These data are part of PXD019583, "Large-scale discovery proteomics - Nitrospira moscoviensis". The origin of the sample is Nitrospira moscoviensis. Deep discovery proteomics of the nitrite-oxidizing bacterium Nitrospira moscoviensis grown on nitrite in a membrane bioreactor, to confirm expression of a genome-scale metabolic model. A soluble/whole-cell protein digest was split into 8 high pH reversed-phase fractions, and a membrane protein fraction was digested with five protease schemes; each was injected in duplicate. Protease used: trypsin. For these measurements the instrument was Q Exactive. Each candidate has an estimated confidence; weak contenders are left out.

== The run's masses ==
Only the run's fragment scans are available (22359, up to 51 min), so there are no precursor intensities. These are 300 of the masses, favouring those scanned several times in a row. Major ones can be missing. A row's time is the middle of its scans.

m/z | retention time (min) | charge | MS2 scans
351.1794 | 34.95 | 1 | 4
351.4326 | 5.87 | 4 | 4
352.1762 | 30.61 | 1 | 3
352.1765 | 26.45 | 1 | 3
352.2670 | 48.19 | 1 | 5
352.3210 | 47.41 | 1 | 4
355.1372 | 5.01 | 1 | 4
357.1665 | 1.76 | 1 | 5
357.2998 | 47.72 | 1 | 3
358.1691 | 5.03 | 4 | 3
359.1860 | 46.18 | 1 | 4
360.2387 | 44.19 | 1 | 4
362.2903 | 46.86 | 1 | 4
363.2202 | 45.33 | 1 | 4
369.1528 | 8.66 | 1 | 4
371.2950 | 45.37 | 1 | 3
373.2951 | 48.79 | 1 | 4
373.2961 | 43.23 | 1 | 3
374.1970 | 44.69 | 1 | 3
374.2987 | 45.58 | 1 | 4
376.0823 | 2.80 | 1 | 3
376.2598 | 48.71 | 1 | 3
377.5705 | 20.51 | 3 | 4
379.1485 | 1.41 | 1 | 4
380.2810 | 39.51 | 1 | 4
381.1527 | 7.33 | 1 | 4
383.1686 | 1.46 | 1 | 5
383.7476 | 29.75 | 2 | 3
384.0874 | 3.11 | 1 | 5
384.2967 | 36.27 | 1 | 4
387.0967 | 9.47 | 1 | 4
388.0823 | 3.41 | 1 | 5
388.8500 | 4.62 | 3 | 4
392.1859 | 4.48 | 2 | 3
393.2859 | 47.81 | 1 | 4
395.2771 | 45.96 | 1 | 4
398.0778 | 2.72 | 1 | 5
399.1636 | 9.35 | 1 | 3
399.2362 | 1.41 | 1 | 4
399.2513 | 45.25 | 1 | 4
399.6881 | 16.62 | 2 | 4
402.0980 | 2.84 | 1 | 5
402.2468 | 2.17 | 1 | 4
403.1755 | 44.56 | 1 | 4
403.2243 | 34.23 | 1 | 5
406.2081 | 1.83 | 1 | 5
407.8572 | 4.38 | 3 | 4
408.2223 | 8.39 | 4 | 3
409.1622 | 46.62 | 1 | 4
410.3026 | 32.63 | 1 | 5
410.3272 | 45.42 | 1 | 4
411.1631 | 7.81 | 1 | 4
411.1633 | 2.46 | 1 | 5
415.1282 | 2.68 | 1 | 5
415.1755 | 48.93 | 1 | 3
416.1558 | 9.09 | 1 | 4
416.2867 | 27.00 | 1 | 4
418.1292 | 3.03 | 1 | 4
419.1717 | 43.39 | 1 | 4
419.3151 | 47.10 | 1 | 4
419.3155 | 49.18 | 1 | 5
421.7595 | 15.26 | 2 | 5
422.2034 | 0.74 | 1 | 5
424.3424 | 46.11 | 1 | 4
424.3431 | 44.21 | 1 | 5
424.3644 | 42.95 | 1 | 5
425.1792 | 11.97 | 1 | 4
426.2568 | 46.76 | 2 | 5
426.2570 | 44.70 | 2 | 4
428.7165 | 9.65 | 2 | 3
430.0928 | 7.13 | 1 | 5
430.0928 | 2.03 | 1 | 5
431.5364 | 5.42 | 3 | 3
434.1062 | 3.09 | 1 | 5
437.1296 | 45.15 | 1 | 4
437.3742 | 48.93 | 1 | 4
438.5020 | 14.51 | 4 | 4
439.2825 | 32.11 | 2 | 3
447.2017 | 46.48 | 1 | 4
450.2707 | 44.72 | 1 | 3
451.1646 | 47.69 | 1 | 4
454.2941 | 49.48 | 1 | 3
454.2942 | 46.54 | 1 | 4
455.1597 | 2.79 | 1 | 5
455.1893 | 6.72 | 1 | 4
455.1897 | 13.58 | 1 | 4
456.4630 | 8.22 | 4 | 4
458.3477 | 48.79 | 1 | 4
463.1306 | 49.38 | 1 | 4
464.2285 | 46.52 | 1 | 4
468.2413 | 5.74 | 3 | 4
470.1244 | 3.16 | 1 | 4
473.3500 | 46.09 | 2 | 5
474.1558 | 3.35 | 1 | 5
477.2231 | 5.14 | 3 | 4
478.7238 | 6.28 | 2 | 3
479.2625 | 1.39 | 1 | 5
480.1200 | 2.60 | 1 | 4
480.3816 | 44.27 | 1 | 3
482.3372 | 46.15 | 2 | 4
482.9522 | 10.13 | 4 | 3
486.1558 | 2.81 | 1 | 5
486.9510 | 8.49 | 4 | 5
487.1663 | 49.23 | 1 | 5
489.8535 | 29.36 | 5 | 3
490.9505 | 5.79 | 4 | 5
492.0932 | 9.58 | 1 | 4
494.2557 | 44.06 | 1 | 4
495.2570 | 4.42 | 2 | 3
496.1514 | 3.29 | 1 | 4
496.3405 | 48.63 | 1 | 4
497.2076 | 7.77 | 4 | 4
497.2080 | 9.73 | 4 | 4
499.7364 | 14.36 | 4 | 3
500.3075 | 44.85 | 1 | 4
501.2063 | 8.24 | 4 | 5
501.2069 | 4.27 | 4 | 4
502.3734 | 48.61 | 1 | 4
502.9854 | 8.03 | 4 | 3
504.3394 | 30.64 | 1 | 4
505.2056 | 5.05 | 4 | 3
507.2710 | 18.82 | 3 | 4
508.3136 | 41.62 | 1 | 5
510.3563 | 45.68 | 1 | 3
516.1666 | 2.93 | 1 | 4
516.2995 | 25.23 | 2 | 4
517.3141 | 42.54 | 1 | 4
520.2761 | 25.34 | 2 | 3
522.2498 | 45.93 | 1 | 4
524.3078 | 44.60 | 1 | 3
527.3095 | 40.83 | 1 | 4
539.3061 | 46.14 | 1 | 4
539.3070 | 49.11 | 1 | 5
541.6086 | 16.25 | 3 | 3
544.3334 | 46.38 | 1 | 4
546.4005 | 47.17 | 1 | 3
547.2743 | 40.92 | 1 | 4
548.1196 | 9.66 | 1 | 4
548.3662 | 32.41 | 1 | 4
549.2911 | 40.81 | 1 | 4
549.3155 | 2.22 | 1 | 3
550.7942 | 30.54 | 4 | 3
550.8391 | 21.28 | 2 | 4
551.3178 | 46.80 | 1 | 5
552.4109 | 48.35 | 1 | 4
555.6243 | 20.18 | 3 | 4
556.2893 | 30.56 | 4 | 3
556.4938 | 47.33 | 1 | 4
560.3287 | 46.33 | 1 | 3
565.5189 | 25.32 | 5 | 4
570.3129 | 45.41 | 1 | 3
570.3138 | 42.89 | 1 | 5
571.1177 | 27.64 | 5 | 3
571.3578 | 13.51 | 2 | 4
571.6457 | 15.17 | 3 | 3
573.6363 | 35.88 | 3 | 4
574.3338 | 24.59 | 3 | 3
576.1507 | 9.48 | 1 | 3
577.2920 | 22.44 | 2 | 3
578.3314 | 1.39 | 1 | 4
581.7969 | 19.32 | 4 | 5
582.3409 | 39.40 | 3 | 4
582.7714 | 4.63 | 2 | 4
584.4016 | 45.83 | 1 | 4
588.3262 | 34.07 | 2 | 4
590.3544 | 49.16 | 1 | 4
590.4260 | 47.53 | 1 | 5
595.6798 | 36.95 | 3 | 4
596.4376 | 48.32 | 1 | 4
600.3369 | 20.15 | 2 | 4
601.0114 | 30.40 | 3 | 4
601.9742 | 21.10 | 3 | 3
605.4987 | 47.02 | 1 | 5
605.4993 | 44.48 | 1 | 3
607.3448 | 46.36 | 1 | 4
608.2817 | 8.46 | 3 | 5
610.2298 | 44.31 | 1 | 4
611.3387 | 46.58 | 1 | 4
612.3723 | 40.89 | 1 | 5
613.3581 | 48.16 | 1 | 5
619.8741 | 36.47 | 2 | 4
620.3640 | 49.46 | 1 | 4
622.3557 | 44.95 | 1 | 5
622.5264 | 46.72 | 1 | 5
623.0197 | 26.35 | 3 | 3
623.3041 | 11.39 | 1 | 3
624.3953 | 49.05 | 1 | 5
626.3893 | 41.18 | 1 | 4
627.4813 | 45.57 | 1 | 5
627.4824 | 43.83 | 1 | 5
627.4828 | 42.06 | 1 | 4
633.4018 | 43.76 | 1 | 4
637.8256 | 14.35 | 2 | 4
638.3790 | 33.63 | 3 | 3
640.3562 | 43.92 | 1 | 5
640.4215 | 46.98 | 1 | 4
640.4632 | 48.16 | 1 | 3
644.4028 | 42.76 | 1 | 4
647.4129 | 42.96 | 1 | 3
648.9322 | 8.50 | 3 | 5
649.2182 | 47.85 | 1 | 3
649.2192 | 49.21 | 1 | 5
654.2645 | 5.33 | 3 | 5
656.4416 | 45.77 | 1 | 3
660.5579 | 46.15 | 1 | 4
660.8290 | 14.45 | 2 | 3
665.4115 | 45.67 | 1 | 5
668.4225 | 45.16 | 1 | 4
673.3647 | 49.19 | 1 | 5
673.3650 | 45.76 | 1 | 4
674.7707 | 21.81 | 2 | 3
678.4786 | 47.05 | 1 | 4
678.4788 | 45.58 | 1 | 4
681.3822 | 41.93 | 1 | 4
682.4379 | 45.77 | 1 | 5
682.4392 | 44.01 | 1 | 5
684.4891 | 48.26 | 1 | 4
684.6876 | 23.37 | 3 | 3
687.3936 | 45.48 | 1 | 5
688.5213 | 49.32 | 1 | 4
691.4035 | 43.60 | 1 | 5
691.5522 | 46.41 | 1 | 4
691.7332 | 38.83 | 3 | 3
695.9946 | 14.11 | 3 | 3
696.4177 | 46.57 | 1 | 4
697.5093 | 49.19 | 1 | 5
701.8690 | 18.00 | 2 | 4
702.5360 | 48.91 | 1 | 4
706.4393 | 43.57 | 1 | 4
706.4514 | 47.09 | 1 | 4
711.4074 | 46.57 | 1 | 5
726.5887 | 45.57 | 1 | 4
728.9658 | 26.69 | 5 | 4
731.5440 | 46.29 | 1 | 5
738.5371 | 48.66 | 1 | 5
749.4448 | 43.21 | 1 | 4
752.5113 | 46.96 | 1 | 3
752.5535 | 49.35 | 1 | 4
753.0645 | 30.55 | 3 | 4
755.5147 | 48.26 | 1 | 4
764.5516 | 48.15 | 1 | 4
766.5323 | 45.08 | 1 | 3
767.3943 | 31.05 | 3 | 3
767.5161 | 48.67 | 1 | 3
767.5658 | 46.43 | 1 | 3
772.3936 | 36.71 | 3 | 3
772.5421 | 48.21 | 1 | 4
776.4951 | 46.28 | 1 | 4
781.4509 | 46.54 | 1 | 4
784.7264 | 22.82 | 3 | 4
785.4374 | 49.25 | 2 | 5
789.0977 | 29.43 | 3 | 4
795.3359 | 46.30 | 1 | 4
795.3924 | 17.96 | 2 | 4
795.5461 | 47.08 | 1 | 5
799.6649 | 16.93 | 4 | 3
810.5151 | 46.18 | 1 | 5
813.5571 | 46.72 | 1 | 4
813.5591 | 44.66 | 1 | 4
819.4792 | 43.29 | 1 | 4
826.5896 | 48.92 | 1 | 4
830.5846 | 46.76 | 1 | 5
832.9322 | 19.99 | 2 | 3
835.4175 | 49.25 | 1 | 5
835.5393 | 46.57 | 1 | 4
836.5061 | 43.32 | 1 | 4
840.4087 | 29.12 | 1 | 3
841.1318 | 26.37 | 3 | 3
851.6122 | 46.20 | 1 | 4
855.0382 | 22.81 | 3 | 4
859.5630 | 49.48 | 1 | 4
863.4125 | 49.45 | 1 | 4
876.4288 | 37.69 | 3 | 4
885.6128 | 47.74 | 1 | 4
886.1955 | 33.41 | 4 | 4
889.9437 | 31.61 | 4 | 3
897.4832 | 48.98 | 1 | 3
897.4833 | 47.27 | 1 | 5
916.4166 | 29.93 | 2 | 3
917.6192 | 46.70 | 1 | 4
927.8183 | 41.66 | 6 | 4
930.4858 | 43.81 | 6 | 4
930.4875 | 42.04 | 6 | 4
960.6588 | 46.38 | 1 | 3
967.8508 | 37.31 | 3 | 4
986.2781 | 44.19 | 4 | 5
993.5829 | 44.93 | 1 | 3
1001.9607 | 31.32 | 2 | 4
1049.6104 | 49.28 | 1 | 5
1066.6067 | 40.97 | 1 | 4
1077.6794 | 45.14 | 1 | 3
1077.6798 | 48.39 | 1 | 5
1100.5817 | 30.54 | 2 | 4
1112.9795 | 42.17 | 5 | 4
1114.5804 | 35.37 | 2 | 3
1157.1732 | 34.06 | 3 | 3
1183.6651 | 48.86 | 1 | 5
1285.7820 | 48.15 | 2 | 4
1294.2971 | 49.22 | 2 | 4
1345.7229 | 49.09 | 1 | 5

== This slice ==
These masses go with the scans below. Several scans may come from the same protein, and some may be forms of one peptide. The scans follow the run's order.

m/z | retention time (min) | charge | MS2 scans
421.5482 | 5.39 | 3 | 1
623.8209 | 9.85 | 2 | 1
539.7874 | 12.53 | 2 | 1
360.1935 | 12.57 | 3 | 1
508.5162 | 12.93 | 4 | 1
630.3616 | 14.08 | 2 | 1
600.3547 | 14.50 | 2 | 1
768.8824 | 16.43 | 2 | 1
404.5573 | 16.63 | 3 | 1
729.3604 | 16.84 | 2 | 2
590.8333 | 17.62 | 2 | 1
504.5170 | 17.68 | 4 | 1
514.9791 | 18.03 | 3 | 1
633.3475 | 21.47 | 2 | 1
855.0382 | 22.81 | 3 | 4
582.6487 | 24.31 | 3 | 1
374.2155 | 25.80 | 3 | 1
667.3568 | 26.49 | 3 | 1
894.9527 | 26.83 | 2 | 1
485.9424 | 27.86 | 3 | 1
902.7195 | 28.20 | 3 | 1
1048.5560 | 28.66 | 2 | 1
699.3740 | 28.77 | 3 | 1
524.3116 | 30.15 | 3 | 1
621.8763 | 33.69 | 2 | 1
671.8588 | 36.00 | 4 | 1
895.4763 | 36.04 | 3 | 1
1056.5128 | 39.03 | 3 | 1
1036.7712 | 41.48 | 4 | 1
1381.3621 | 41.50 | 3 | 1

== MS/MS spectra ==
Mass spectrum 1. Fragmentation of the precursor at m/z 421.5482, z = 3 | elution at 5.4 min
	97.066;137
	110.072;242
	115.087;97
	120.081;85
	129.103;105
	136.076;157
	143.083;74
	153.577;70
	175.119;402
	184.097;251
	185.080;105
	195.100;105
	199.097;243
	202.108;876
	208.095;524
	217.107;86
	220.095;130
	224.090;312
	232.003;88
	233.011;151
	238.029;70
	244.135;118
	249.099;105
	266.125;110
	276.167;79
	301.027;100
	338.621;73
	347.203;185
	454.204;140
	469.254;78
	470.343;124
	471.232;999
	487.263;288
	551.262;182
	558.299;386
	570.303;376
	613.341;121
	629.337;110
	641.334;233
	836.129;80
Top hit: RQADVAAGM[+15.9949]ATR
Probability: 99%
Source protein: Lipoprotein (NITMOv2_1444, A0A0K2GA76)
Annotation:
- y1, 175.119
- y2, 276.167
- y3, 347.203
- b4-NH3, 454.204
- b4, 471.232
- y5-CH4SO, 487.263
- y5, 551.262
- y6-CH4SO, 558.299
- b5, 570.303
- a6, 613.341
- y7-CH4SO, 629.337
- b6, 641.334

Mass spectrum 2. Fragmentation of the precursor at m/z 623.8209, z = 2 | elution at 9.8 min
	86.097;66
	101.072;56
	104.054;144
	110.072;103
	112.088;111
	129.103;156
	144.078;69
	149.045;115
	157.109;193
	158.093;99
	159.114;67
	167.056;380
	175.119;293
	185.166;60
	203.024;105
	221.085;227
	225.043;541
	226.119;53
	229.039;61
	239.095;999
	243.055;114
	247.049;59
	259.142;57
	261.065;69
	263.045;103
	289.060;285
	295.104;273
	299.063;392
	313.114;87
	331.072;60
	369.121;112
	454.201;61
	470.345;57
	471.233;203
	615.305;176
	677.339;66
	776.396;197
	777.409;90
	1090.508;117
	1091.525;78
Top hit: RQADVAAGMATR
Probability: 90%
Source protein: Lipoprotein (NITMOv2_1444, A0A0K2GA76)
Annotation:
- Q immonium, 101.072
- M immonium, 104.054
- R-NH3 immonium, 112.088
- y1-H2O, 157.109
- y1-NH3, 158.093
- y1, 175.119
- y2-NH3, 259.142
- b4-NH3, 454.201
- b4, 471.233
- parent-NH3 2+, 615.305
- y7, 677.339
- y8, 776.396

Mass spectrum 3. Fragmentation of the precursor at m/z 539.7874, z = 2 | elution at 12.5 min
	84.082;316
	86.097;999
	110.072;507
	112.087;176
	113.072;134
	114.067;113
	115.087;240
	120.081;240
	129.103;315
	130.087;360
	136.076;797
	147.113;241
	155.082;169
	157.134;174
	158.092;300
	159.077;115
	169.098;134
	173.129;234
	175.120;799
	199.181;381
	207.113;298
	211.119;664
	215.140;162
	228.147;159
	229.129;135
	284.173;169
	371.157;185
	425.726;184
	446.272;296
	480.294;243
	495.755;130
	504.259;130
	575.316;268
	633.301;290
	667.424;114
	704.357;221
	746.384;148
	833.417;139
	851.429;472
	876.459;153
Top hit: ARFEELSAR
Probability: 99%
Source protein: Putative Tol-Pal system protein YbgF (NITMOv2_3693, A0A0K2GGJ8)
Annotation:
- L/I immonium, 86.097
- R-NH3 immonium, 112.087
- F immonium, 120.081
- y1-NH3, 158.092
- SA internal, 159.077
- y1, 175.120
- b2-NH3, 211.119
- b2, 228.147
- y2-NH3, 229.129
- y4, 446.272
- y8-NH3 2+, 495.755
- b4, 504.259
- y5, 575.316
- b5, 633.301
- y6, 704.357
- b6, 746.384
- b7, 833.417
- y7, 851.429

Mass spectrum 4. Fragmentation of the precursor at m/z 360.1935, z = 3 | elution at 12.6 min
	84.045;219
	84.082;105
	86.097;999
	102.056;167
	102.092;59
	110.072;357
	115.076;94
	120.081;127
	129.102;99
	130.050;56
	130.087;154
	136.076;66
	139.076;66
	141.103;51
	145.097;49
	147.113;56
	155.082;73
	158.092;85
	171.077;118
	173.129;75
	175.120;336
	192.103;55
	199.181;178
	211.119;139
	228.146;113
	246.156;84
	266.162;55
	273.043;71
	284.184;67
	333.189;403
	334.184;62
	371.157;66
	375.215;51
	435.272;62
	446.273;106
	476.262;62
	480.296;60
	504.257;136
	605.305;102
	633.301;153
Same neutral mass as scan 3, in a different charge state and at about the same time. The peaks in common include that scan's b2, b4, b5, y1 and y4.
Top hit: ARFEELSAR
Probability: 99%
Source protein: Putative Tol-Pal system protein YbgF (NITMOv2_3693, A0A0K2GGJ8)
Annotation:
- E-H2O immonium, 84.045
- L/I immonium, 86.097
- E immonium, 102.056
- F immonium, 120.081
- y1-NH3, 158.092
- y1, 175.120
- b2-NH3, 211.119
- b2, 228.146
- y2, 246.156
- y3, 333.189
- b3, 375.215
- y4, 446.273
- a4, 476.262
- b4, 504.257
- a5, 605.305
- b5, 633.301

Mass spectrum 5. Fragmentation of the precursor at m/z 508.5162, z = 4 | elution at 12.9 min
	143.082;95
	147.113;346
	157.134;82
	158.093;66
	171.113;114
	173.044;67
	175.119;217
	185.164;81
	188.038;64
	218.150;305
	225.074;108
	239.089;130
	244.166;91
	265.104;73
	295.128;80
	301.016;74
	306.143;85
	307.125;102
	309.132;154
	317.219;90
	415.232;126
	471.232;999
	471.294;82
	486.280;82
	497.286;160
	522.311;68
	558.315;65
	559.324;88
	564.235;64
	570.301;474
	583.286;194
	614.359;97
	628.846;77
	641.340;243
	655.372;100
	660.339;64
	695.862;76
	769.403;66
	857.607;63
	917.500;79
Against scan 1, this peptide measures about 768.41 Da heavier. The peaks in common include scan 1's b4, b5 and b6.
Top hit: RQADVAAGM[+15.9949]ATRLDGGQVAK
Probability: 99%
Source protein: Lipoprotein (NITMOv2_1444, A0A0K2GA76)
Annotation:
- AA internal, 143.082
- y1, 147.113
- VA internal, 171.113
- y2, 218.150
- y3, 317.219
- b4, 471.232
- y11 2+, 558.315
- y6, 559.324
- b5, 570.301
- b6, 641.340
- y13 2+, 660.339
- y14 2+, 695.862
- b8, 769.403

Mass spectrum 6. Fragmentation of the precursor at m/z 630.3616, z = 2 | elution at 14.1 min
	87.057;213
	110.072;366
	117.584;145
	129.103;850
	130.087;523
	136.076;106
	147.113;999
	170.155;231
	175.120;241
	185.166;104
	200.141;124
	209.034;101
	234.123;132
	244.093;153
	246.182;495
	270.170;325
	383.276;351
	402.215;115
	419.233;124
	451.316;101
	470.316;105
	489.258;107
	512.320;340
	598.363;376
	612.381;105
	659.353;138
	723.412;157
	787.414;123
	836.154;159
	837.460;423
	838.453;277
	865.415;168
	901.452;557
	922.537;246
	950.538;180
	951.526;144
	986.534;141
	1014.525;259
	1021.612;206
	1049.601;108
Top hit: RILEM[+15.9949]QNLVK
Probability: 99%
Source protein: Putative Efflux transporter, membrane fusion protein (NITMOv2_4292, A0A0K2GIH5)
Annotation:
- N immonium, 87.057
- y1-H2O, 129.103
- y1-NH3, 130.087
- y1, 147.113
- y2, 246.182
- b3, 383.276
- b4, 512.320
- parent-CH4SO 2+, 598.363
- b5, 659.353
- b6-CH4SO, 723.412
- b6, 787.414
- b7-CH4SO, 837.460
- b7, 901.452
- b8-CH4SO, 950.538
- b8, 1014.525

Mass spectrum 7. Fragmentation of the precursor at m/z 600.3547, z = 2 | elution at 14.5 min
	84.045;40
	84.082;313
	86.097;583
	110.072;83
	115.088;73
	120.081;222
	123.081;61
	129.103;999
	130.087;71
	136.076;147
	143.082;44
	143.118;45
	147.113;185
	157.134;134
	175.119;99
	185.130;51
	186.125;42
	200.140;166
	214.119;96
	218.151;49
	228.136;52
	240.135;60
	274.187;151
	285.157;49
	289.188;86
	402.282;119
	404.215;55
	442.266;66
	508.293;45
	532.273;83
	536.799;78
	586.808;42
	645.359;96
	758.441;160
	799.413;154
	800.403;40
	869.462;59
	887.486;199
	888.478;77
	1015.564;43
Top hit: IAKELIQDAAK
Probability: 99%
Source protein: Lipoprotein (NITMOv2_1444, A0A0K2GA76)
Annotation:
- E-H2O immonium, 84.045
- K-NH3 immonium, 84.082
- L/I immonium, 86.097
- y1-H2O, 129.103
- y1-NH3, 130.087
- y1, 147.113
- a2, 157.134
- b2, 185.130
- y2-H2O, 200.140
- y2, 218.151
- y3, 289.188
- y4, 404.215
- b4, 442.266
- y9 2+, 508.293
- y5, 532.273
- y6, 645.359
- y7, 758.441
- y8, 887.486

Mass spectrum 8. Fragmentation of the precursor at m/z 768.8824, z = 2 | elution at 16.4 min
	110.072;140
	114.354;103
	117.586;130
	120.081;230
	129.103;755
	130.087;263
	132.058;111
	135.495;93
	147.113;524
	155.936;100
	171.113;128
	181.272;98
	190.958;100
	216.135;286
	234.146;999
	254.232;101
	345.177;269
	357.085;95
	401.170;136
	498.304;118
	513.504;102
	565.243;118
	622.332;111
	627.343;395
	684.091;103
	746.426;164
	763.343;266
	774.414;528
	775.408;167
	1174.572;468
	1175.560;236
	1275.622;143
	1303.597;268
Top hit: RVLEEFPTSDESK
Probability: 99%
Source protein: Putative Tol-Pal system protein YbgF (NITMOv2_3693, A0A0K2GGJ8)
Annotation:
- F immonium, 120.081
- y1-H2O, 129.103
- y1-NH3, 130.087
- y1, 147.113
- y2-H2O, 216.135
- y2, 234.146
- y3-H2O, 345.177
- b4, 498.304
- y5, 565.243
- b5, 627.343
- y7, 763.343
- b6, 774.414
- b10, 1174.572
- a11, 1275.622
- b11, 1303.597

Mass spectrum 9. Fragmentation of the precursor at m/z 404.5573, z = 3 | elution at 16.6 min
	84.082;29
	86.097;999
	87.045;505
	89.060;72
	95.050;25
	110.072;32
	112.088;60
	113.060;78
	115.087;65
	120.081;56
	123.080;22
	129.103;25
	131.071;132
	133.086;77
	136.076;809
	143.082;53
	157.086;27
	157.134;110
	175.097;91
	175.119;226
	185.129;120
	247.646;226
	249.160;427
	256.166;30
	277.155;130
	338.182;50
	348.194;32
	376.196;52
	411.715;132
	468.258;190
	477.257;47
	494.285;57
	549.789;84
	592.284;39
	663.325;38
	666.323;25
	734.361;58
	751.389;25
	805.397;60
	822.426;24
Top hit: IYLAAADYRR
Probability: 99%
Source protein: Lipoprotein (NITMOv2_1444, A0A0K2GA76)
Annotation:
- L/I immonium, 86.097
- R-NH3 immonium, 112.088
- AA-CO internal, 115.087
- Y immonium, 136.076
- AA internal, 143.082
- LA-CO internal, 157.134
- y1, 175.119
- LA internal, 185.129
- y3 2+, 247.646
- a2, 249.160
- LAA internal, 256.166
- b2, 277.155
- YLA internal, 348.194
- y6 2+, 376.196
- y7 2+, 411.715
- y8 2+, 468.258
- y3-NH3, 477.257
- y3, 494.285
- y9 2+, 549.789
- y4-NH3, 592.284
- y5-NH3, 663.325
- y6-NH3, 734.361
- y6, 751.389
- y7-NH3, 805.397
- y7, 822.426

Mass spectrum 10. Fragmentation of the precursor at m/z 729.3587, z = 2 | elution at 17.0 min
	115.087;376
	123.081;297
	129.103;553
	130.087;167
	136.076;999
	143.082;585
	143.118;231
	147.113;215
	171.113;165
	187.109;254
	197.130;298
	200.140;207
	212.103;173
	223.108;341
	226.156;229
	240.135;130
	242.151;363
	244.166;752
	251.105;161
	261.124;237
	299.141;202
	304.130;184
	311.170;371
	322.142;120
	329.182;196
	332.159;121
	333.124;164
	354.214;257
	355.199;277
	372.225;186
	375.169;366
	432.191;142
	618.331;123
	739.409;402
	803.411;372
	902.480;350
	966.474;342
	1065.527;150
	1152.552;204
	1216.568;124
Top hit: AAVSYYGQM[+15.9949]VQPK
Probability: 99%
Source protein: Putative Carboxymethylenebutenolidase (NITMOv2_2241, A0A0K2GDG4)
Annotation:
- a2, 115.087
- y1-H2O, 129.103
- y1-NH3, 130.087
- Y immonium, 136.076
- b2, 143.082
- AV-CO internal, 143.118
- y1, 147.113
- AV internal, 171.113
- VS internal, 187.109
- SY-CO internal, 223.108
- y2-H2O, 226.156
- b3, 242.151
- y2, 244.166
- SY internal, 251.105
- b4-H2O, 311.170
- b4, 329.182
- GQM[+15.9949] internal, 333.124
- y3-H2O, 354.214
- y3-NH3, 355.199
- y3, 372.225
- QM[+15.9949]V internal, 375.169
- GQM[+15.9949]V internal, 432.191
- y5, 618.331
- y7-CH4SO, 739.409
- y7, 803.411
- y8-CH4SO, 902.480
- y8, 966.474
- y10, 1216.568

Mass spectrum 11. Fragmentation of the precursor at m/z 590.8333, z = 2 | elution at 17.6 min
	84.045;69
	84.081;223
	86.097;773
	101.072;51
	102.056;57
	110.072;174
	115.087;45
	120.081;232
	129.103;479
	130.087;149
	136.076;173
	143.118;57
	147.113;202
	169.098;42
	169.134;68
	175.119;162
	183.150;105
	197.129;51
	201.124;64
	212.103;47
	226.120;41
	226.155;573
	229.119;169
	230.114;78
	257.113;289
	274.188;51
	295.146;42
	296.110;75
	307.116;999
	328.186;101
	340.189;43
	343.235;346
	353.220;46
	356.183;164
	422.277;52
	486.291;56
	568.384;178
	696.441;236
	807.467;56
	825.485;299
Top hit: [+27.9949]-DLVEGAPKPVK
Probability: 75%
Other possibilities: something else (25%)
Source protein: Multifunctional fusion protein (rplJL, A0A0K2G9H7), if the peptide is right
Annotation:
- E-H2O immonium, 84.045
- K-NH3 immonium, 84.081
- L/I immonium, 86.097
- E immonium, 102.056
- y1-H2O, 129.103
- y1-NH3, 130.087
- y1, 147.113
- AP internal, 169.098
- PV-CO internal, 169.134
- PV internal, 197.129
- GAP internal, 226.120
- PK internal, 226.155
- a2, 229.119
- b2, 257.113
- a3, 328.186
- y3, 343.235
- b3, 356.183
- PKPV internal, 422.277
- y5, 568.384
- y7, 696.441
- y8-H2O, 807.467
- y8, 825.485

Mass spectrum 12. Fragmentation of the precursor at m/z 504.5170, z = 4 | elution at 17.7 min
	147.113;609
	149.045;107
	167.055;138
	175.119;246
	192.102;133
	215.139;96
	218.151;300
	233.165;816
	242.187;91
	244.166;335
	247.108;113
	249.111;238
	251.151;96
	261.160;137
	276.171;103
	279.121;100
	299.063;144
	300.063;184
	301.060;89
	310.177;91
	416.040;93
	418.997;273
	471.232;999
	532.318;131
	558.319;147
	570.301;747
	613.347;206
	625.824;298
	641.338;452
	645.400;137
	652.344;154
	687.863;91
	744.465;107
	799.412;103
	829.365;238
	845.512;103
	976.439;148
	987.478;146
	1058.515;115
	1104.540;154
Compared with scan 5, the neutral mass is about 16.00 Da lighter. Recurring here: scan 5's b4, b5, b6, y1, y2 and y11 2+. Shifted by that mass, divided by the ion's charge: scan 5's y13 2+ to 652.344, y14 2+ to 687.863.
Top hit: RQADVAAGMATRLDGGQVAK
Probability: 90%
Source protein: Lipoprotein (NITMOv2_1444, A0A0K2GA76)
Annotation:
- y1, 147.113
- y2, 218.151
- b4, 471.232
- y11 2+, 558.319
- b5, 570.301
- a6, 613.347
- b6, 641.338
- y13 2+, 652.344
- y14 2+, 687.863

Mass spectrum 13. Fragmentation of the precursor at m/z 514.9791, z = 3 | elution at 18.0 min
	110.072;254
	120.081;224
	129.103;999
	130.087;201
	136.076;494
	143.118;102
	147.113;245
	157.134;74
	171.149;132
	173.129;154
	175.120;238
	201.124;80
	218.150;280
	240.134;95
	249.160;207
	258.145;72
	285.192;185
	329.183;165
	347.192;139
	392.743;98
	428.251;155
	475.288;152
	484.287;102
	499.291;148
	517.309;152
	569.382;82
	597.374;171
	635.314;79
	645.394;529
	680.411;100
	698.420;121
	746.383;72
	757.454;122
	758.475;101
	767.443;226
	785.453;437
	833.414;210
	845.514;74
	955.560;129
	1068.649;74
Top hit: VVRELTSLGLKEAK
Probability: 99%
Source protein: Multifunctional fusion protein (rplJL, A0A0K2G9H7)
Annotation:
- y1-H2O, 129.103
- y1-NH3, 130.087
- y1, 147.113
- a2, 171.149
- y2-NH3, 201.124
- y2, 218.150
- KE-H2O internal, 240.134
- KE internal, 258.145
- y3-H2O, 329.183
- y3, 347.192
- GLKE internal, 428.251
- y4, 475.288
- b4, 484.287
- a5, 569.382
- b5, 597.374
- y6, 645.394
- b6-H2O, 680.411
- b6, 698.420
- a7, 757.454
- y7, 758.475
- b7-H2O, 767.443
- b7, 785.453
- y8, 845.514
- b9, 955.560
- b10, 1068.649

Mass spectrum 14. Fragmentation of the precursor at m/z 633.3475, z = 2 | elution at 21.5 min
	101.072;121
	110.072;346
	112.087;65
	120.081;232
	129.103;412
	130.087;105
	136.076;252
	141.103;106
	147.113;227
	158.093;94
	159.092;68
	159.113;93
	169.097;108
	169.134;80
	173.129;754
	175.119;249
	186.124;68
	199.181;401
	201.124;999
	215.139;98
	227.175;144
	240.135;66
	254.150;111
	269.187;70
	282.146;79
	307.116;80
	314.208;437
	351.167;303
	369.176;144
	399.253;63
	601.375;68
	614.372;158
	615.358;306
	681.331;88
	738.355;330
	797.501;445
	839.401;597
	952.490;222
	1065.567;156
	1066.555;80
Top hit: TVLITGGTGSFGR
Probability: 99%
Source protein: UDP-glucose 4-epimerase (capD, A0A0K2GG11)
Annotation:
- R-NH3 immonium, 112.087
- F immonium, 120.081
- y1-NH3, 158.093
- a2, 173.129
- y1, 175.119
- LI-CO internal, 199.181
- b2, 201.124
- IT internal, 215.139
- LI internal, 227.175
- b3, 314.208
- y7, 681.331
- y8, 738.355
- y9, 839.401
- y10, 952.490
- y11, 1065.567

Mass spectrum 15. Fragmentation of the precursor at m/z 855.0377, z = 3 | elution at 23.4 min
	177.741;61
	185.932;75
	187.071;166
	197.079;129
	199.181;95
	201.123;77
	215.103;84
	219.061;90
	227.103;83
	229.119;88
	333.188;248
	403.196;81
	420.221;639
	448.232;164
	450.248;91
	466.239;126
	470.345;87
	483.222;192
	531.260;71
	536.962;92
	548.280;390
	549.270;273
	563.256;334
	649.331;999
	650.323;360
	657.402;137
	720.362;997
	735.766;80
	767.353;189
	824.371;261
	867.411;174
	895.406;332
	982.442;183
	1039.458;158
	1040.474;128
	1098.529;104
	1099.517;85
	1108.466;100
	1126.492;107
Top hit: unknown

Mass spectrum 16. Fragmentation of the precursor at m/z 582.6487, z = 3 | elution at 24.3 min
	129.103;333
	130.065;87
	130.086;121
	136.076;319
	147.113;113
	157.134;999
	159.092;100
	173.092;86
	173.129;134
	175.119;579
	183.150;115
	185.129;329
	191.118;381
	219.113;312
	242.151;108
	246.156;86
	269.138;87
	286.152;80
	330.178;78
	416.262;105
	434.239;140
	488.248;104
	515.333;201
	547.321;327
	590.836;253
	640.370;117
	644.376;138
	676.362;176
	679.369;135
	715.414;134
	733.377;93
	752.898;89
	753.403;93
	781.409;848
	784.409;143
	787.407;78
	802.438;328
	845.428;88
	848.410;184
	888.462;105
Top hit: ALGFGRDQVSAEVLQR
Probability: 99%
Source protein: Putative Efflux transporter, membrane fusion protein (NITMOv2_4292, A0A0K2GIH5)
Annotation:
- a2, 157.134
- y1, 175.119
- b2, 185.129
- b3, 242.151
- y2-NH3, 286.152
- y3, 416.262
- y4, 515.333
- y5, 644.376
- y12 2+, 679.369
- y6, 715.414
- y13 2+, 752.898
- y13 2+ isotope, 753.403
- y14 2+, 781.409
- y7, 802.438
- b8, 845.428

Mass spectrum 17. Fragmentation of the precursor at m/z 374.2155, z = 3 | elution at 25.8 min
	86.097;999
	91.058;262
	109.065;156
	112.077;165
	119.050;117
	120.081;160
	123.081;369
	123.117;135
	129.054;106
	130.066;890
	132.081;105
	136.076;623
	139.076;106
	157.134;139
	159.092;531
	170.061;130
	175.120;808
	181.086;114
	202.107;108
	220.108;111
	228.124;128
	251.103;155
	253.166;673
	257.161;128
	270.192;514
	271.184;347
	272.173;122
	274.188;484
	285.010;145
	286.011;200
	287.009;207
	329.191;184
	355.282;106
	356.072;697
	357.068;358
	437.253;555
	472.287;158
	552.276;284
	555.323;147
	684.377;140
Top hit: LRIWDYVR
Probability: 99%
Source protein: Daunorubicin/doxorubicin resistance ATP-binding protein DrrA (drrA, A0A0K2G7I3)
Annotation:
- L/I immonium, 86.097
- Y immonium, 136.076
- W immonium, 159.092
- y1, 175.120
- b2-NH3, 253.166
- y2-NH3, 257.161
- b2, 270.192
- y2, 274.188
- a3, 355.282
- y3, 437.253
- y4, 552.276
- b5, 684.377

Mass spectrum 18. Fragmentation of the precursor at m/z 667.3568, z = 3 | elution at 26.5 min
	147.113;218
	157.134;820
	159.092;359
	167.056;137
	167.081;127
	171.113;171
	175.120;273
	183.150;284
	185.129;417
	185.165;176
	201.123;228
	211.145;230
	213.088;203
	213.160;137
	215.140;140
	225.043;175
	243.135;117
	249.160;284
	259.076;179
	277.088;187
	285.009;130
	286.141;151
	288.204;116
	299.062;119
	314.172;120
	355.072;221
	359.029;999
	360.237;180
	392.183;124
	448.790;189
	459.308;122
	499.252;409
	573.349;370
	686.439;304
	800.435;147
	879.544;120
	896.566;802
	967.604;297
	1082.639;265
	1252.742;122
Top hit: ALEM[+15.9949]TADGLDAPLLNVGRK
Probability: 99%
Source protein: Putative Efflux transporter, membrane fusion protein (NITMOv2_4292, A0A0K2GIH5)
Annotation:
- y1, 147.113
- a2, 157.134
- GL internal, 171.113
- PL-CO internal, 183.150
- b2, 185.129
- PL internal, 211.145
- LE-CO internal, 215.140
- LE internal, 243.135
- EM[+15.9949]-H2O internal, 259.076
- EM[+15.9949] internal, 277.088
- DGL internal, 286.141
- b3, 314.172
- y3, 360.237
- y8 2+, 448.790
- y4, 459.308
- y5, 573.349
- y6, 686.439
- y8-NH3, 879.544
- y8, 896.566
- y9, 967.604
- y10, 1082.639
- y12, 1252.742

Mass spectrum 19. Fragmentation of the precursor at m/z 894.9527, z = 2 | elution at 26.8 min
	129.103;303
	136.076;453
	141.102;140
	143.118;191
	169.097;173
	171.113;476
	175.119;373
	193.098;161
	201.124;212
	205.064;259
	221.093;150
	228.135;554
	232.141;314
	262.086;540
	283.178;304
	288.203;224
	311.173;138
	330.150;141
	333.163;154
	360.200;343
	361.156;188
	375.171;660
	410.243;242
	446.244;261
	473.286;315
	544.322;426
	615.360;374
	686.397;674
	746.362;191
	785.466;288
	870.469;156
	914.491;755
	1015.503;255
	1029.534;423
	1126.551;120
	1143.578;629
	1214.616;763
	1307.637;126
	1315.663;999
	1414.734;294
Top hit: LGGM[+15.9949]VTANDEVAAALQGR
Probability: 99%
Source protein: Putative Carboxymethylenebutenolidase (NITMOv2_2241, A0A0K2GDG4)
Annotation:
- a2, 143.118
- b2, 171.113
- y1, 175.119
- VT internal, 201.124
- GM[+15.9949] internal, 205.064
- b3, 228.135
- y2, 232.141
- GGM[+15.9949] internal, 262.086
- b4-CH4SO, 311.173
- y3, 360.200
- GGM[+15.9949]V internal, 361.156
- b4, 375.171
- b5-CH4SO, 410.243
- y4, 473.286
- y5, 544.322
- y6, 615.360
- y7, 686.397
- y8, 785.466
- y10, 1029.534
- y11-NH3, 1126.551
- y11, 1143.578
- y12, 1214.616
- y13, 1315.663
- y14, 1414.734

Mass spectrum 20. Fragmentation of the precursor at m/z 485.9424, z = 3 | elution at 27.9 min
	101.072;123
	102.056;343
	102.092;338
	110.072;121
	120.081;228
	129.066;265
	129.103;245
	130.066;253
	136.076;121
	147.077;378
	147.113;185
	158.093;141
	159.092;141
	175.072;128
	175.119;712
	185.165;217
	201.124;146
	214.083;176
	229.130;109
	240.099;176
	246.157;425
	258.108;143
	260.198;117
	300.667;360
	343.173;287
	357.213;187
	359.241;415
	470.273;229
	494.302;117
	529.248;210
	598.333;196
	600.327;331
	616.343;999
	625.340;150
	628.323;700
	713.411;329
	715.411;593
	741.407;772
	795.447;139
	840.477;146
Top hit: ADRWVLVEQLAR
Probability: 99%
Source protein: Lipoprotein (NITMOv2_1444, A0A0K2GA76)
Annotation:
- Q immonium, 101.072
- E immonium, 102.056
- y1-NH3, 158.093
- W immonium, 159.092
- y1, 175.119
- y2-NH3, 229.130
- EQ-H2O internal, 240.099
- y2, 246.157
- EQ internal, 258.108
- b3, 343.173
- y3, 359.241
- y4-NH3, 470.273
- b4, 529.248
- y5-H2O, 598.333
- a5, 600.327
- y5, 616.343
- b5, 628.323
- a6, 713.411
- y6, 715.411
- b6, 741.407
- b7, 840.477

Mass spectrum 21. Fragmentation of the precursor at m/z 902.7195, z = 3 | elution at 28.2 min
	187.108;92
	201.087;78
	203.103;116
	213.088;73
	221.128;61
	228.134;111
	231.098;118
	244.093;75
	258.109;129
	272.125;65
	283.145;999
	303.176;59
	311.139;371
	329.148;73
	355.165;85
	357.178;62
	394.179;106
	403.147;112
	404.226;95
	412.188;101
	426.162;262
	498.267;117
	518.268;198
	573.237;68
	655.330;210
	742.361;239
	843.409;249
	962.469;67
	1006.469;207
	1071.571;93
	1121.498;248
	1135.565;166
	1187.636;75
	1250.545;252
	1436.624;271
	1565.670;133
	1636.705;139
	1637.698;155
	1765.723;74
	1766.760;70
Top hit: YFTEGDVQEAEWEDYTSHNTQR picked at isotope +1
Probability: 98%
Source protein: UDP-glucose 4-epimerase (capD, A0A0K2GG11)
Annotation:
- EA internal, 201.087
- TE-CO internal, 203.103
- TE-H2O internal, 213.088
- VQ internal, 228.134
- TE internal, 231.098
- QE internal, 258.109
- GDV internal, 272.125
- a2, 283.145
- y2, 303.176
- b2, 311.139
- QEA internal, 329.148
- VQE internal, 357.178
- b3-H2O, 394.179
- TEGD internal, 403.147
- y3, 404.226
- b3, 412.188
- y4, 518.268
- y5, 655.330
- y6, 742.361
- y7, 843.409
- y8, 1006.469
- y9, 1121.498
- y10, 1250.545
- y11, 1436.624
- y12, 1565.670
- y13, 1636.705
- y13 isotope, 1637.698

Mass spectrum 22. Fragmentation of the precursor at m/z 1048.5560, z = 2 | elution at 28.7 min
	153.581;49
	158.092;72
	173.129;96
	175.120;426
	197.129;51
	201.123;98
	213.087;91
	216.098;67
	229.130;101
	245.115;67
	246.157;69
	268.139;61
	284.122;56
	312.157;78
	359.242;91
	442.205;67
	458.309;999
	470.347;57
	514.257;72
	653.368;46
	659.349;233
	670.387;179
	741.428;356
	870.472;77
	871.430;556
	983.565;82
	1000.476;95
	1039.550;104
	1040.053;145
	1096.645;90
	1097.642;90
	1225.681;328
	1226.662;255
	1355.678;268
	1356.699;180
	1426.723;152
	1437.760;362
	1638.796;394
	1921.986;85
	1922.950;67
Top hit: SLSSQRPDELLEAPDVLAR
Probability: 99%
Source protein: Lipoprotein (NITMOv2_1444, A0A0K2GA76)
Annotation:
- y1-NH3, 158.092
- a2, 173.129
- y1, 175.120
- b2, 201.123
- PD internal, 213.087
- SQ internal, 216.098
- y2-NH3, 229.130
- y2, 246.157
- APD internal, 284.122
- PDV internal, 312.157
- y3, 359.242
- y4, 458.309
- y6-NH3, 653.368
- b6, 659.349
- y6, 670.387
- y7, 741.428
- y8, 870.472
- b8, 871.430
- y9, 983.565
- b9, 1000.476
- parent-H2O 2+, 1039.550
- parent-NH3 2+, 1040.053
- y10, 1096.645
- y10 isotope, 1097.642
- y11, 1225.681
- b12, 1355.678
- b13, 1426.723
- y13, 1437.760
- b15, 1638.796
- b18, 1921.986

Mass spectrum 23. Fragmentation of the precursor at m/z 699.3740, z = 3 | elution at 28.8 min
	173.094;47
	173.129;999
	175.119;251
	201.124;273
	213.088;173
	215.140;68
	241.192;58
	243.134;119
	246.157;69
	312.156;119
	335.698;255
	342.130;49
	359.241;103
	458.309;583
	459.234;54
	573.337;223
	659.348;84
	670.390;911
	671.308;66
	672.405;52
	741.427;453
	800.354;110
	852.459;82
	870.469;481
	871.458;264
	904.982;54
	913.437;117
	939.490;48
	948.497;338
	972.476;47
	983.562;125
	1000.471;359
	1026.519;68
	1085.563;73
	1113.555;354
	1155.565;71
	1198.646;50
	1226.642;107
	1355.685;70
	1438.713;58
The same neutral mass as scan 22, at another charge and at about the same time. The peaks in common include scan 22's y1, y2, y3, y4, y6, y7, y8 and y9.
Top hit: SLSSQRPDELLEAPDVLAR
Probability: 99%
Source protein: Lipoprotein (NITMOv2_1444, A0A0K2GA76)
Annotation:
- a2, 173.129
- y1, 175.119
- b2, 201.124
- PD internal, 213.088
- EL-CO internal, 215.140
- EL internal, 243.134
- y2, 246.157
- PDV internal, 312.156
- y6 2+, 335.698
- PDE internal, 342.130
- y3, 359.241
- y4, 458.309
- SSQR internal, 459.234
- y5, 573.337
- b6, 659.348
- y6, 670.390
- y7, 741.427
- y8-H2O, 852.459
- y8, 870.469
- y16 2+, 904.982
- y17-H2O 2+, 939.490
- y17 2+, 948.497
- a9, 972.476
- y9, 983.562
- b9, 1000.471
- a10, 1085.563
- b10, 1113.555
- a11, 1198.646
- b11, 1226.642
- b12, 1355.685

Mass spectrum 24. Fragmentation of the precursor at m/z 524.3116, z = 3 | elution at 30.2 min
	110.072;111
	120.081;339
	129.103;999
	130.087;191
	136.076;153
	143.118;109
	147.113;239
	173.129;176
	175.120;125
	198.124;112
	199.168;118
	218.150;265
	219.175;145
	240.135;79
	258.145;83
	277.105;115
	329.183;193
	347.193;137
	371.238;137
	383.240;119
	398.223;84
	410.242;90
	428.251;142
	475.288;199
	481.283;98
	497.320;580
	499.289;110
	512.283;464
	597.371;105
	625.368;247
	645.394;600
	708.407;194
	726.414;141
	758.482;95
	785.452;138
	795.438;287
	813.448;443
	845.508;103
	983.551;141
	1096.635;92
Against scan 13, the neutral mass is about 28.00 Da heavier. The peaks in common include that scan's y1, y2, y3, y4, y6, y7 and y8. Moved by the same mass: that scan's b4 to 512.283, b5 to 625.368, b6 to 726.414, b7 to 813.448, b9 to 983.551.
Top hit: [+27.9949]-VVRELTSLGLKEAK
Probability: 90%
Source protein: Multifunctional fusion protein (rplJL, A0A0K2G9H7)
Annotation:
- y1-H2O, 129.103
- y1-NH3, 130.087
- y1, 147.113
- y2, 218.150
- KE-H2O internal, 240.135
- KE internal, 258.145
- y3-H2O, 329.183
- y3, 347.193
- b3, 383.240
- b7-H2O 2+, 398.223
- GLKE internal, 428.251
- y4, 475.288
- b4, 512.283
- a5, 597.371
- b5, 625.368
- y6, 645.394
- b6-H2O, 708.407
- b6, 726.414
- y7, 758.482
- a7, 785.452
- b7-H2O, 795.438
- b7, 813.448
- y8, 845.508
- b9, 983.551
- b10, 1096.635

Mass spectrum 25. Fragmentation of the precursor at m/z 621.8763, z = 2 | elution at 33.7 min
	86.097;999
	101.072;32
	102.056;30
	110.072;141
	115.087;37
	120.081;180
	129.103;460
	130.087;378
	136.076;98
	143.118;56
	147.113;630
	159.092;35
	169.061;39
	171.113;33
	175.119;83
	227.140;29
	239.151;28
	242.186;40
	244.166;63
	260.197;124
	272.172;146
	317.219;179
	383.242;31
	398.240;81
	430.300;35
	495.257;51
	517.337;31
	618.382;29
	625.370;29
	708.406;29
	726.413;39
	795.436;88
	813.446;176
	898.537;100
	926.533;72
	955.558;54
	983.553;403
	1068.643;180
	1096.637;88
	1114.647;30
Relative to scan 24, the neutral mass is about 328.17 Da lighter. Recurring here: scan 24's b3, b5, b6, b7, b9, b10 and y1. Shifted by that mass: scan 24's y6 to 317.219 (y3 here), y7 to 430.300 (y4 here), y8 to 517.337 (y5 here).
Top hit: [+27.9949]-VVRELTSLGLK
Probability: 85%
Other possibilities: something else (15%)
Source protein: Multifunctional fusion protein (rplJL, A0A0K2G9H7)
Annotation:
- L/I immonium, 86.097
- E immonium, 102.056
- y1-H2O, 129.103
- y1-NH3, 130.087
- LG-CO internal, 143.118
- y1, 147.113
- LG internal, 171.113
- b2, 227.140
- y2-H2O, 242.186
- y2, 260.197
- y3, 317.219
- b3, 383.242
- y4, 430.300
- b4-NH3, 495.257
- y5, 517.337
- y6, 618.382
- b5, 625.370
- b6-H2O, 708.406
- b6, 726.413
- b7-H2O, 795.436
- b7, 813.446
- a8, 898.537
- b8, 926.533
- a9, 955.558
- b9, 983.553
- a10, 1068.643
- b10, 1096.637

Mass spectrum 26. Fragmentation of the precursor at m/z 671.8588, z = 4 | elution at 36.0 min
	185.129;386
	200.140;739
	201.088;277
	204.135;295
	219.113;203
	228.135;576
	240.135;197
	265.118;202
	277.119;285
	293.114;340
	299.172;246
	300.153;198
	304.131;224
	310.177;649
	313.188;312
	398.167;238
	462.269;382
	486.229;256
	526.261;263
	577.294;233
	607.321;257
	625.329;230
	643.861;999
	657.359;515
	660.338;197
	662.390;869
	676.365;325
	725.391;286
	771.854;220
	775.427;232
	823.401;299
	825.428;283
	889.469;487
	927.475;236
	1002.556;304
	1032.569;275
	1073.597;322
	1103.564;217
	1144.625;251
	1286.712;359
Top hit: AIQAFEYLVAEYPGNEKVPAALYK
Probability: 90%
Source protein: Putative Tol-Pal system protein YbgF (NITMOv2_3693, A0A0K2GGJ8)
Annotation:
- b2, 185.129
- PAA internal, 240.135
- y2, 310.177
- b3, 313.188
- PGNE internal, 398.167
- PGNEK internal, 526.261
- PGNEKV internal, 625.329
- y12 2+, 643.861
- b6, 660.338
- y6, 662.390
- y13 2+, 725.391
- b7, 823.401
- y15 2+, 825.428
- y12, 1286.712

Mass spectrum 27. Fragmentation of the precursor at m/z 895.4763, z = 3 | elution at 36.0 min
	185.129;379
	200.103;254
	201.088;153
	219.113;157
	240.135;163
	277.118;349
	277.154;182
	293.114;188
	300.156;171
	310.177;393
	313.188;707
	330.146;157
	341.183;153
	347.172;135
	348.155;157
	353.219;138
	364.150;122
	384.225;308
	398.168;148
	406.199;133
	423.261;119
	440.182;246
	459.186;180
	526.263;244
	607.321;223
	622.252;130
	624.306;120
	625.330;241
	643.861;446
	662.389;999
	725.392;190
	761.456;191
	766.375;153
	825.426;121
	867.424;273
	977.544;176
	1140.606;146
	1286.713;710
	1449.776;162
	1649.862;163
Same neutral mass as scan 26, at another charge and at about the same time. The peaks in common include that scan's b2, b3, y2, y6, y12, y12 2+, y13 2+ and y15 2+.
Top hit: AIQAFEYLVAEYPGNEKVPAALYK
Probability: 90%
Source protein: Putative Tol-Pal system protein YbgF (NITMOv2_3693, A0A0K2GGJ8)
Annotation:
- b2, 185.129
- QA internal, 200.103
- AE internal, 201.088
- AF internal, 219.113
- PAA internal, 240.135
- FE internal, 277.118
- YL internal, 277.154
- EY internal, 293.114
- VAE internal, 300.156
- y2, 310.177
- b3, 313.188
- AFE-H2O internal, 330.146
- QAF internal, 347.172
- AFE internal, 348.155
- PAAL internal, 353.219
- AEY internal, 364.150
- b4, 384.225
- PGNE internal, 398.168
- EYL internal, 406.199
- y3, 423.261
- FEY internal, 440.182
- PGNEK internal, 526.263
- PGNEKV internal, 625.330
- y12 2+, 643.861
- y6, 662.389
- y13 2+, 725.392
- y7, 761.456
- y15 2+, 825.426
- y12, 1286.713
- y13, 1449.776
- y15, 1649.862

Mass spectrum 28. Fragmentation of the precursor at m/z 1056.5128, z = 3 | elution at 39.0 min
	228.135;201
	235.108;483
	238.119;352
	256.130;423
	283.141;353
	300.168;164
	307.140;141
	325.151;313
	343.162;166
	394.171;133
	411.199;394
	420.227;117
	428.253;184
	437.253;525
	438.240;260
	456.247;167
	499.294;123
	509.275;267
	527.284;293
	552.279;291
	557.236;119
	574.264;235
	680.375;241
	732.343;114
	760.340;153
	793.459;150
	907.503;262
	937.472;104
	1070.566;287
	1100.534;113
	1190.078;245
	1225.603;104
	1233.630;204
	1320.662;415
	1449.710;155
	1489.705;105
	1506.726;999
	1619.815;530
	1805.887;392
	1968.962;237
Top hit: DFPGTSLAPNAQYWLGESYYNLKDYVR
Probability: 99%
Source protein: Putative Tol-Pal system protein YbgF (NITMOv2_3693, A0A0K2GGJ8)
Annotation:
- NL internal, 228.135
- a2, 235.108
- PGT-H2O internal, 238.119
- PGT internal, 256.130
- APN internal, 283.141
- PGTS internal, 343.162
- PNAQ internal, 411.199
- y3-NH3, 420.227
- y3, 437.253
- PGTSL internal, 456.247
- PGTSLA internal, 527.284
- y4, 552.279
- PNAQY internal, 574.264
- y5, 680.375
- PNAQYW internal, 760.340
- y6, 793.459
- y7, 907.503
- y8, 1070.566
- y19 2+, 1190.078
- y20 2+, 1225.603
- y9, 1233.630
- y10, 1320.662
- y11, 1449.710
- y12-NH3, 1489.705
- y12, 1506.726
- y13, 1619.815
- y14, 1805.887
- y15, 1968.962

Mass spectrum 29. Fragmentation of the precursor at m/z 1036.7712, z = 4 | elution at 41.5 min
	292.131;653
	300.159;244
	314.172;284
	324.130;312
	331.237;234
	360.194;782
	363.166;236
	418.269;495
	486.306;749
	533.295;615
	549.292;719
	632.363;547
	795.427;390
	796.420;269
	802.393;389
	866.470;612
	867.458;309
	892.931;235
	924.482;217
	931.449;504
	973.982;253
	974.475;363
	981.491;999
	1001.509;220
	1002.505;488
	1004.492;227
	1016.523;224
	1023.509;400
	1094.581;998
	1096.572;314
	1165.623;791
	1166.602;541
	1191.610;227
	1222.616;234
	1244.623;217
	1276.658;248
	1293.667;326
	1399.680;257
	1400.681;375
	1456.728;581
Top hit: AIETC[+57.0215]QVELAERPSAAGYVYLTYVYQALDAYVDSLAK picked at isotope +3
Probability: 90%
Source protein: Lipoprotein (NITMOv2_1444, A0A0K2GA76)
Annotation:
- YQ internal, 292.131
- ALD internal, 300.159
- b3, 314.172
- y3, 331.237
- YQA internal, 363.166
- y4, 418.269
- y5, 533.295
- y6, 632.363
- y7, 795.427
- b7, 802.393
- y8, 866.470
- b18 2+, 973.982
- b18 2+ isotope, 974.475
- y9, 981.491
- b19 2+, 1023.509
- y10, 1094.581
- y11, 1165.623
- y34 3+, 1276.658
- y12, 1293.667
- b12, 1400.681
- y13, 1456.728

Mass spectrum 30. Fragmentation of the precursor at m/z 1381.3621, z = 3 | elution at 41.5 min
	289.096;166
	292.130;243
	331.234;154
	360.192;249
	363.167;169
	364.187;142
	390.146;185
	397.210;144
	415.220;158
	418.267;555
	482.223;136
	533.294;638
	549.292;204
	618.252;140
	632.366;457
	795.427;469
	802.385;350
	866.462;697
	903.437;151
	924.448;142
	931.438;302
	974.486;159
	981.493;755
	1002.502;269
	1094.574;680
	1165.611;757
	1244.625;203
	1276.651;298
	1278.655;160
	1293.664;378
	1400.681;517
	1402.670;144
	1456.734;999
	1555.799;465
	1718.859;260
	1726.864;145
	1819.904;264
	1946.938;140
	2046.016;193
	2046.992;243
Top hit: AIETC[+57.0215]QVELAERPSAAGYVYLTYVYQALDAYVDSLAK picked at isotope +1
Probability: 99%
Source protein: Lipoprotein (NITMOv2_1444, A0A0K2GA76)
Annotation:
- C[+57.0215]Q internal, 289.096
- YQ internal, 292.130
- y3, 331.234
- YQA internal, 363.167
- TYV internal, 364.187
- TC[+57.0215]Q internal, 390.146
- b4-H2O, 397.210
- b4, 415.220
- y4, 418.267
- y5, 533.294
- y6, 632.366
- y7, 795.427
- b7, 802.385
- y8, 866.462
- y9, 981.493
- y10, 1094.574
- y11, 1165.611
- y12-NH3, 1276.651
- y12, 1293.664
- b12, 1400.681
- y13, 1456.734
- y14, 1555.799
- y15, 1718.859
- b16, 1726.864
- y16, 1819.904
- b18, 1946.938
- b19, 2046.016

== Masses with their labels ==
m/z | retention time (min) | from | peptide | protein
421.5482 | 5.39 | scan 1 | RQADVAAGM[+15.9949]ATR | Lipoprotein (A0A0K2GA76)
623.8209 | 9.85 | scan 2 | RQADVAAGMATR | Lipoprotein (A0A0K2GA76)
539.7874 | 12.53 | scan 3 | ARFEELSAR | Putative Tol-Pal system protein YbgF (A0A0K2GGJ8)
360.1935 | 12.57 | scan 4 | ARFEELSAR | Putative Tol-Pal system protein YbgF (A0A0K2GGJ8)
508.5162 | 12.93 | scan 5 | RQADVAAGM[+15.9949]ATRLDGGQVAK | Lipoprotein (A0A0K2GA76)
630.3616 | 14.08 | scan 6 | RILEM[+15.9949]QNLVK | Putative Efflux transporter, membrane fusion protein (A0A0K2GIH5)
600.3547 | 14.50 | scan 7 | IAKELIQDAAK | Lipoprotein (A0A0K2GA76)
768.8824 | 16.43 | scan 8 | RVLEEFPTSDESK | Putative Tol-Pal system protein YbgF (A0A0K2GGJ8)
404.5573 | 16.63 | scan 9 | IYLAAADYRR | Lipoprotein (A0A0K2GA76)
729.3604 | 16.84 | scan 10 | AAVSYYGQM[+15.9949]VQPK | Putative Carboxymethylenebutenolidase (A0A0K2GDG4)
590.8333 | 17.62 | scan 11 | [+27.9949]-DLVEGAPKPVK (uncertain) | rplJL, if the peptide is right
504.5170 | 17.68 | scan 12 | RQADVAAGMATRLDGGQVAK | Lipoprotein (A0A0K2GA76)
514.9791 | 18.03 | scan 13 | VVRELTSLGLKEAK | rplJL
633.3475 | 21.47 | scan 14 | TVLITGGTGSFGR | capD
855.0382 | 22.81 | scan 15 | unassigned | -
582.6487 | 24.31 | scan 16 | ALGFGRDQVSAEVLQR | Putative Efflux transporter, membrane fusion protein (A0A0K2GIH5)
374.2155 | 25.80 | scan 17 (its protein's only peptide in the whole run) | LRIWDYVR | drrA (rests on one peptide)
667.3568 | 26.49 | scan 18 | ALEM[+15.9949]TADGLDAPLLNVGRK | Putative Efflux transporter, membrane fusion protein (A0A0K2GIH5)
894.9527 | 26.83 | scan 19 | LGGM[+15.9949]VTANDEVAAALQGR | Putative Carboxymethylenebutenolidase (A0A0K2GDG4)
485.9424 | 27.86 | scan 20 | ADRWVLVEQLAR | Lipoprotein (A0A0K2GA76)
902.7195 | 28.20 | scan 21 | YFTEGDVQEAEWEDYTSHNTQR picked at isotope +1 | capD
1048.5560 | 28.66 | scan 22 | SLSSQRPDELLEAPDVLAR | Lipoprotein (A0A0K2GA76)
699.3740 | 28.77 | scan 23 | SLSSQRPDELLEAPDVLAR | Lipoprotein (A0A0K2GA76)
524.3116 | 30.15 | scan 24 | [+27.9949]-VVRELTSLGLKEAK | rplJL
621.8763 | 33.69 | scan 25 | [+27.9949]-VVRELTSLGLK | rplJL
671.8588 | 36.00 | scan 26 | AIQAFEYLVAEYPGNEKVPAALYK | Putative Tol-Pal system protein YbgF (A0A0K2GGJ8)
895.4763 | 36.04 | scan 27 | AIQAFEYLVAEYPGNEKVPAALYK | Putative Tol-Pal system protein YbgF (A0A0K2GGJ8)
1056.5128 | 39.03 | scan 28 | DFPGTSLAPNAQYWLGESYYNLKDYVR | Putative Tol-Pal system protein YbgF (A0A0K2GGJ8)
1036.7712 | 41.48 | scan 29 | AIETC[+57.0215]QVELAERPSAAGYVYLTYVYQALDAYVDSLAK picked at isotope +3 | Lipoprotein (A0A0K2GA76)
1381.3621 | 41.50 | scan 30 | AIETC[+57.0215]QVELAERPSAAGYVYLTYVYQALDAYVDSLAK picked at isotope +1 | Lipoprotein (A0A0K2GA76)

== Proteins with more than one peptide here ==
- Scans 1, 2, 5, 7, 9, 12, 20, 22, 23, 29 and 30: 7 peptides of Lipoprotein (NITMOv2_1444, A0A0K2GA76). These scans cover residues 44-152 of its 178 residues.
- Scans 3, 4, 8, 26, 27 and 28: 4 peptides of Putative Tol-Pal system protein YbgF (NITMOv2_3693, A0A0K2GGJ8). These scans cover residues 75-83, 167-217 and 237-249 of its 259 residues.
- Scans 6, 16 and 18: 3 peptides of Putative Efflux transporter, membrane fusion protein (NITMOv2_4292, A0A0K2GIH5). These scans cover residues 161-170, 255-270 and 348-366 of its 478 residues.
- Scans 10 and 19: 2 peptides of Putative Carboxymethylenebutenolidase (NITMOv2_2241, A0A0K2GDG4). These scans cover residues 101-118 and 170-182 of its 266 residues.
- Scans 13, 24 and 25: 2 peptides of Multifunctional fusion protein (rplJL, A0A0K2G9H7). These scans cover residues 263-276 of its 312 residues. Scan 11 may belong here too.
- Scans 14 and 21: 2 peptides of UDP-glucose 4-epimerase (capD, A0A0K2GG11). These scans cover residues 9-21 and 296-317 of its 341 residues.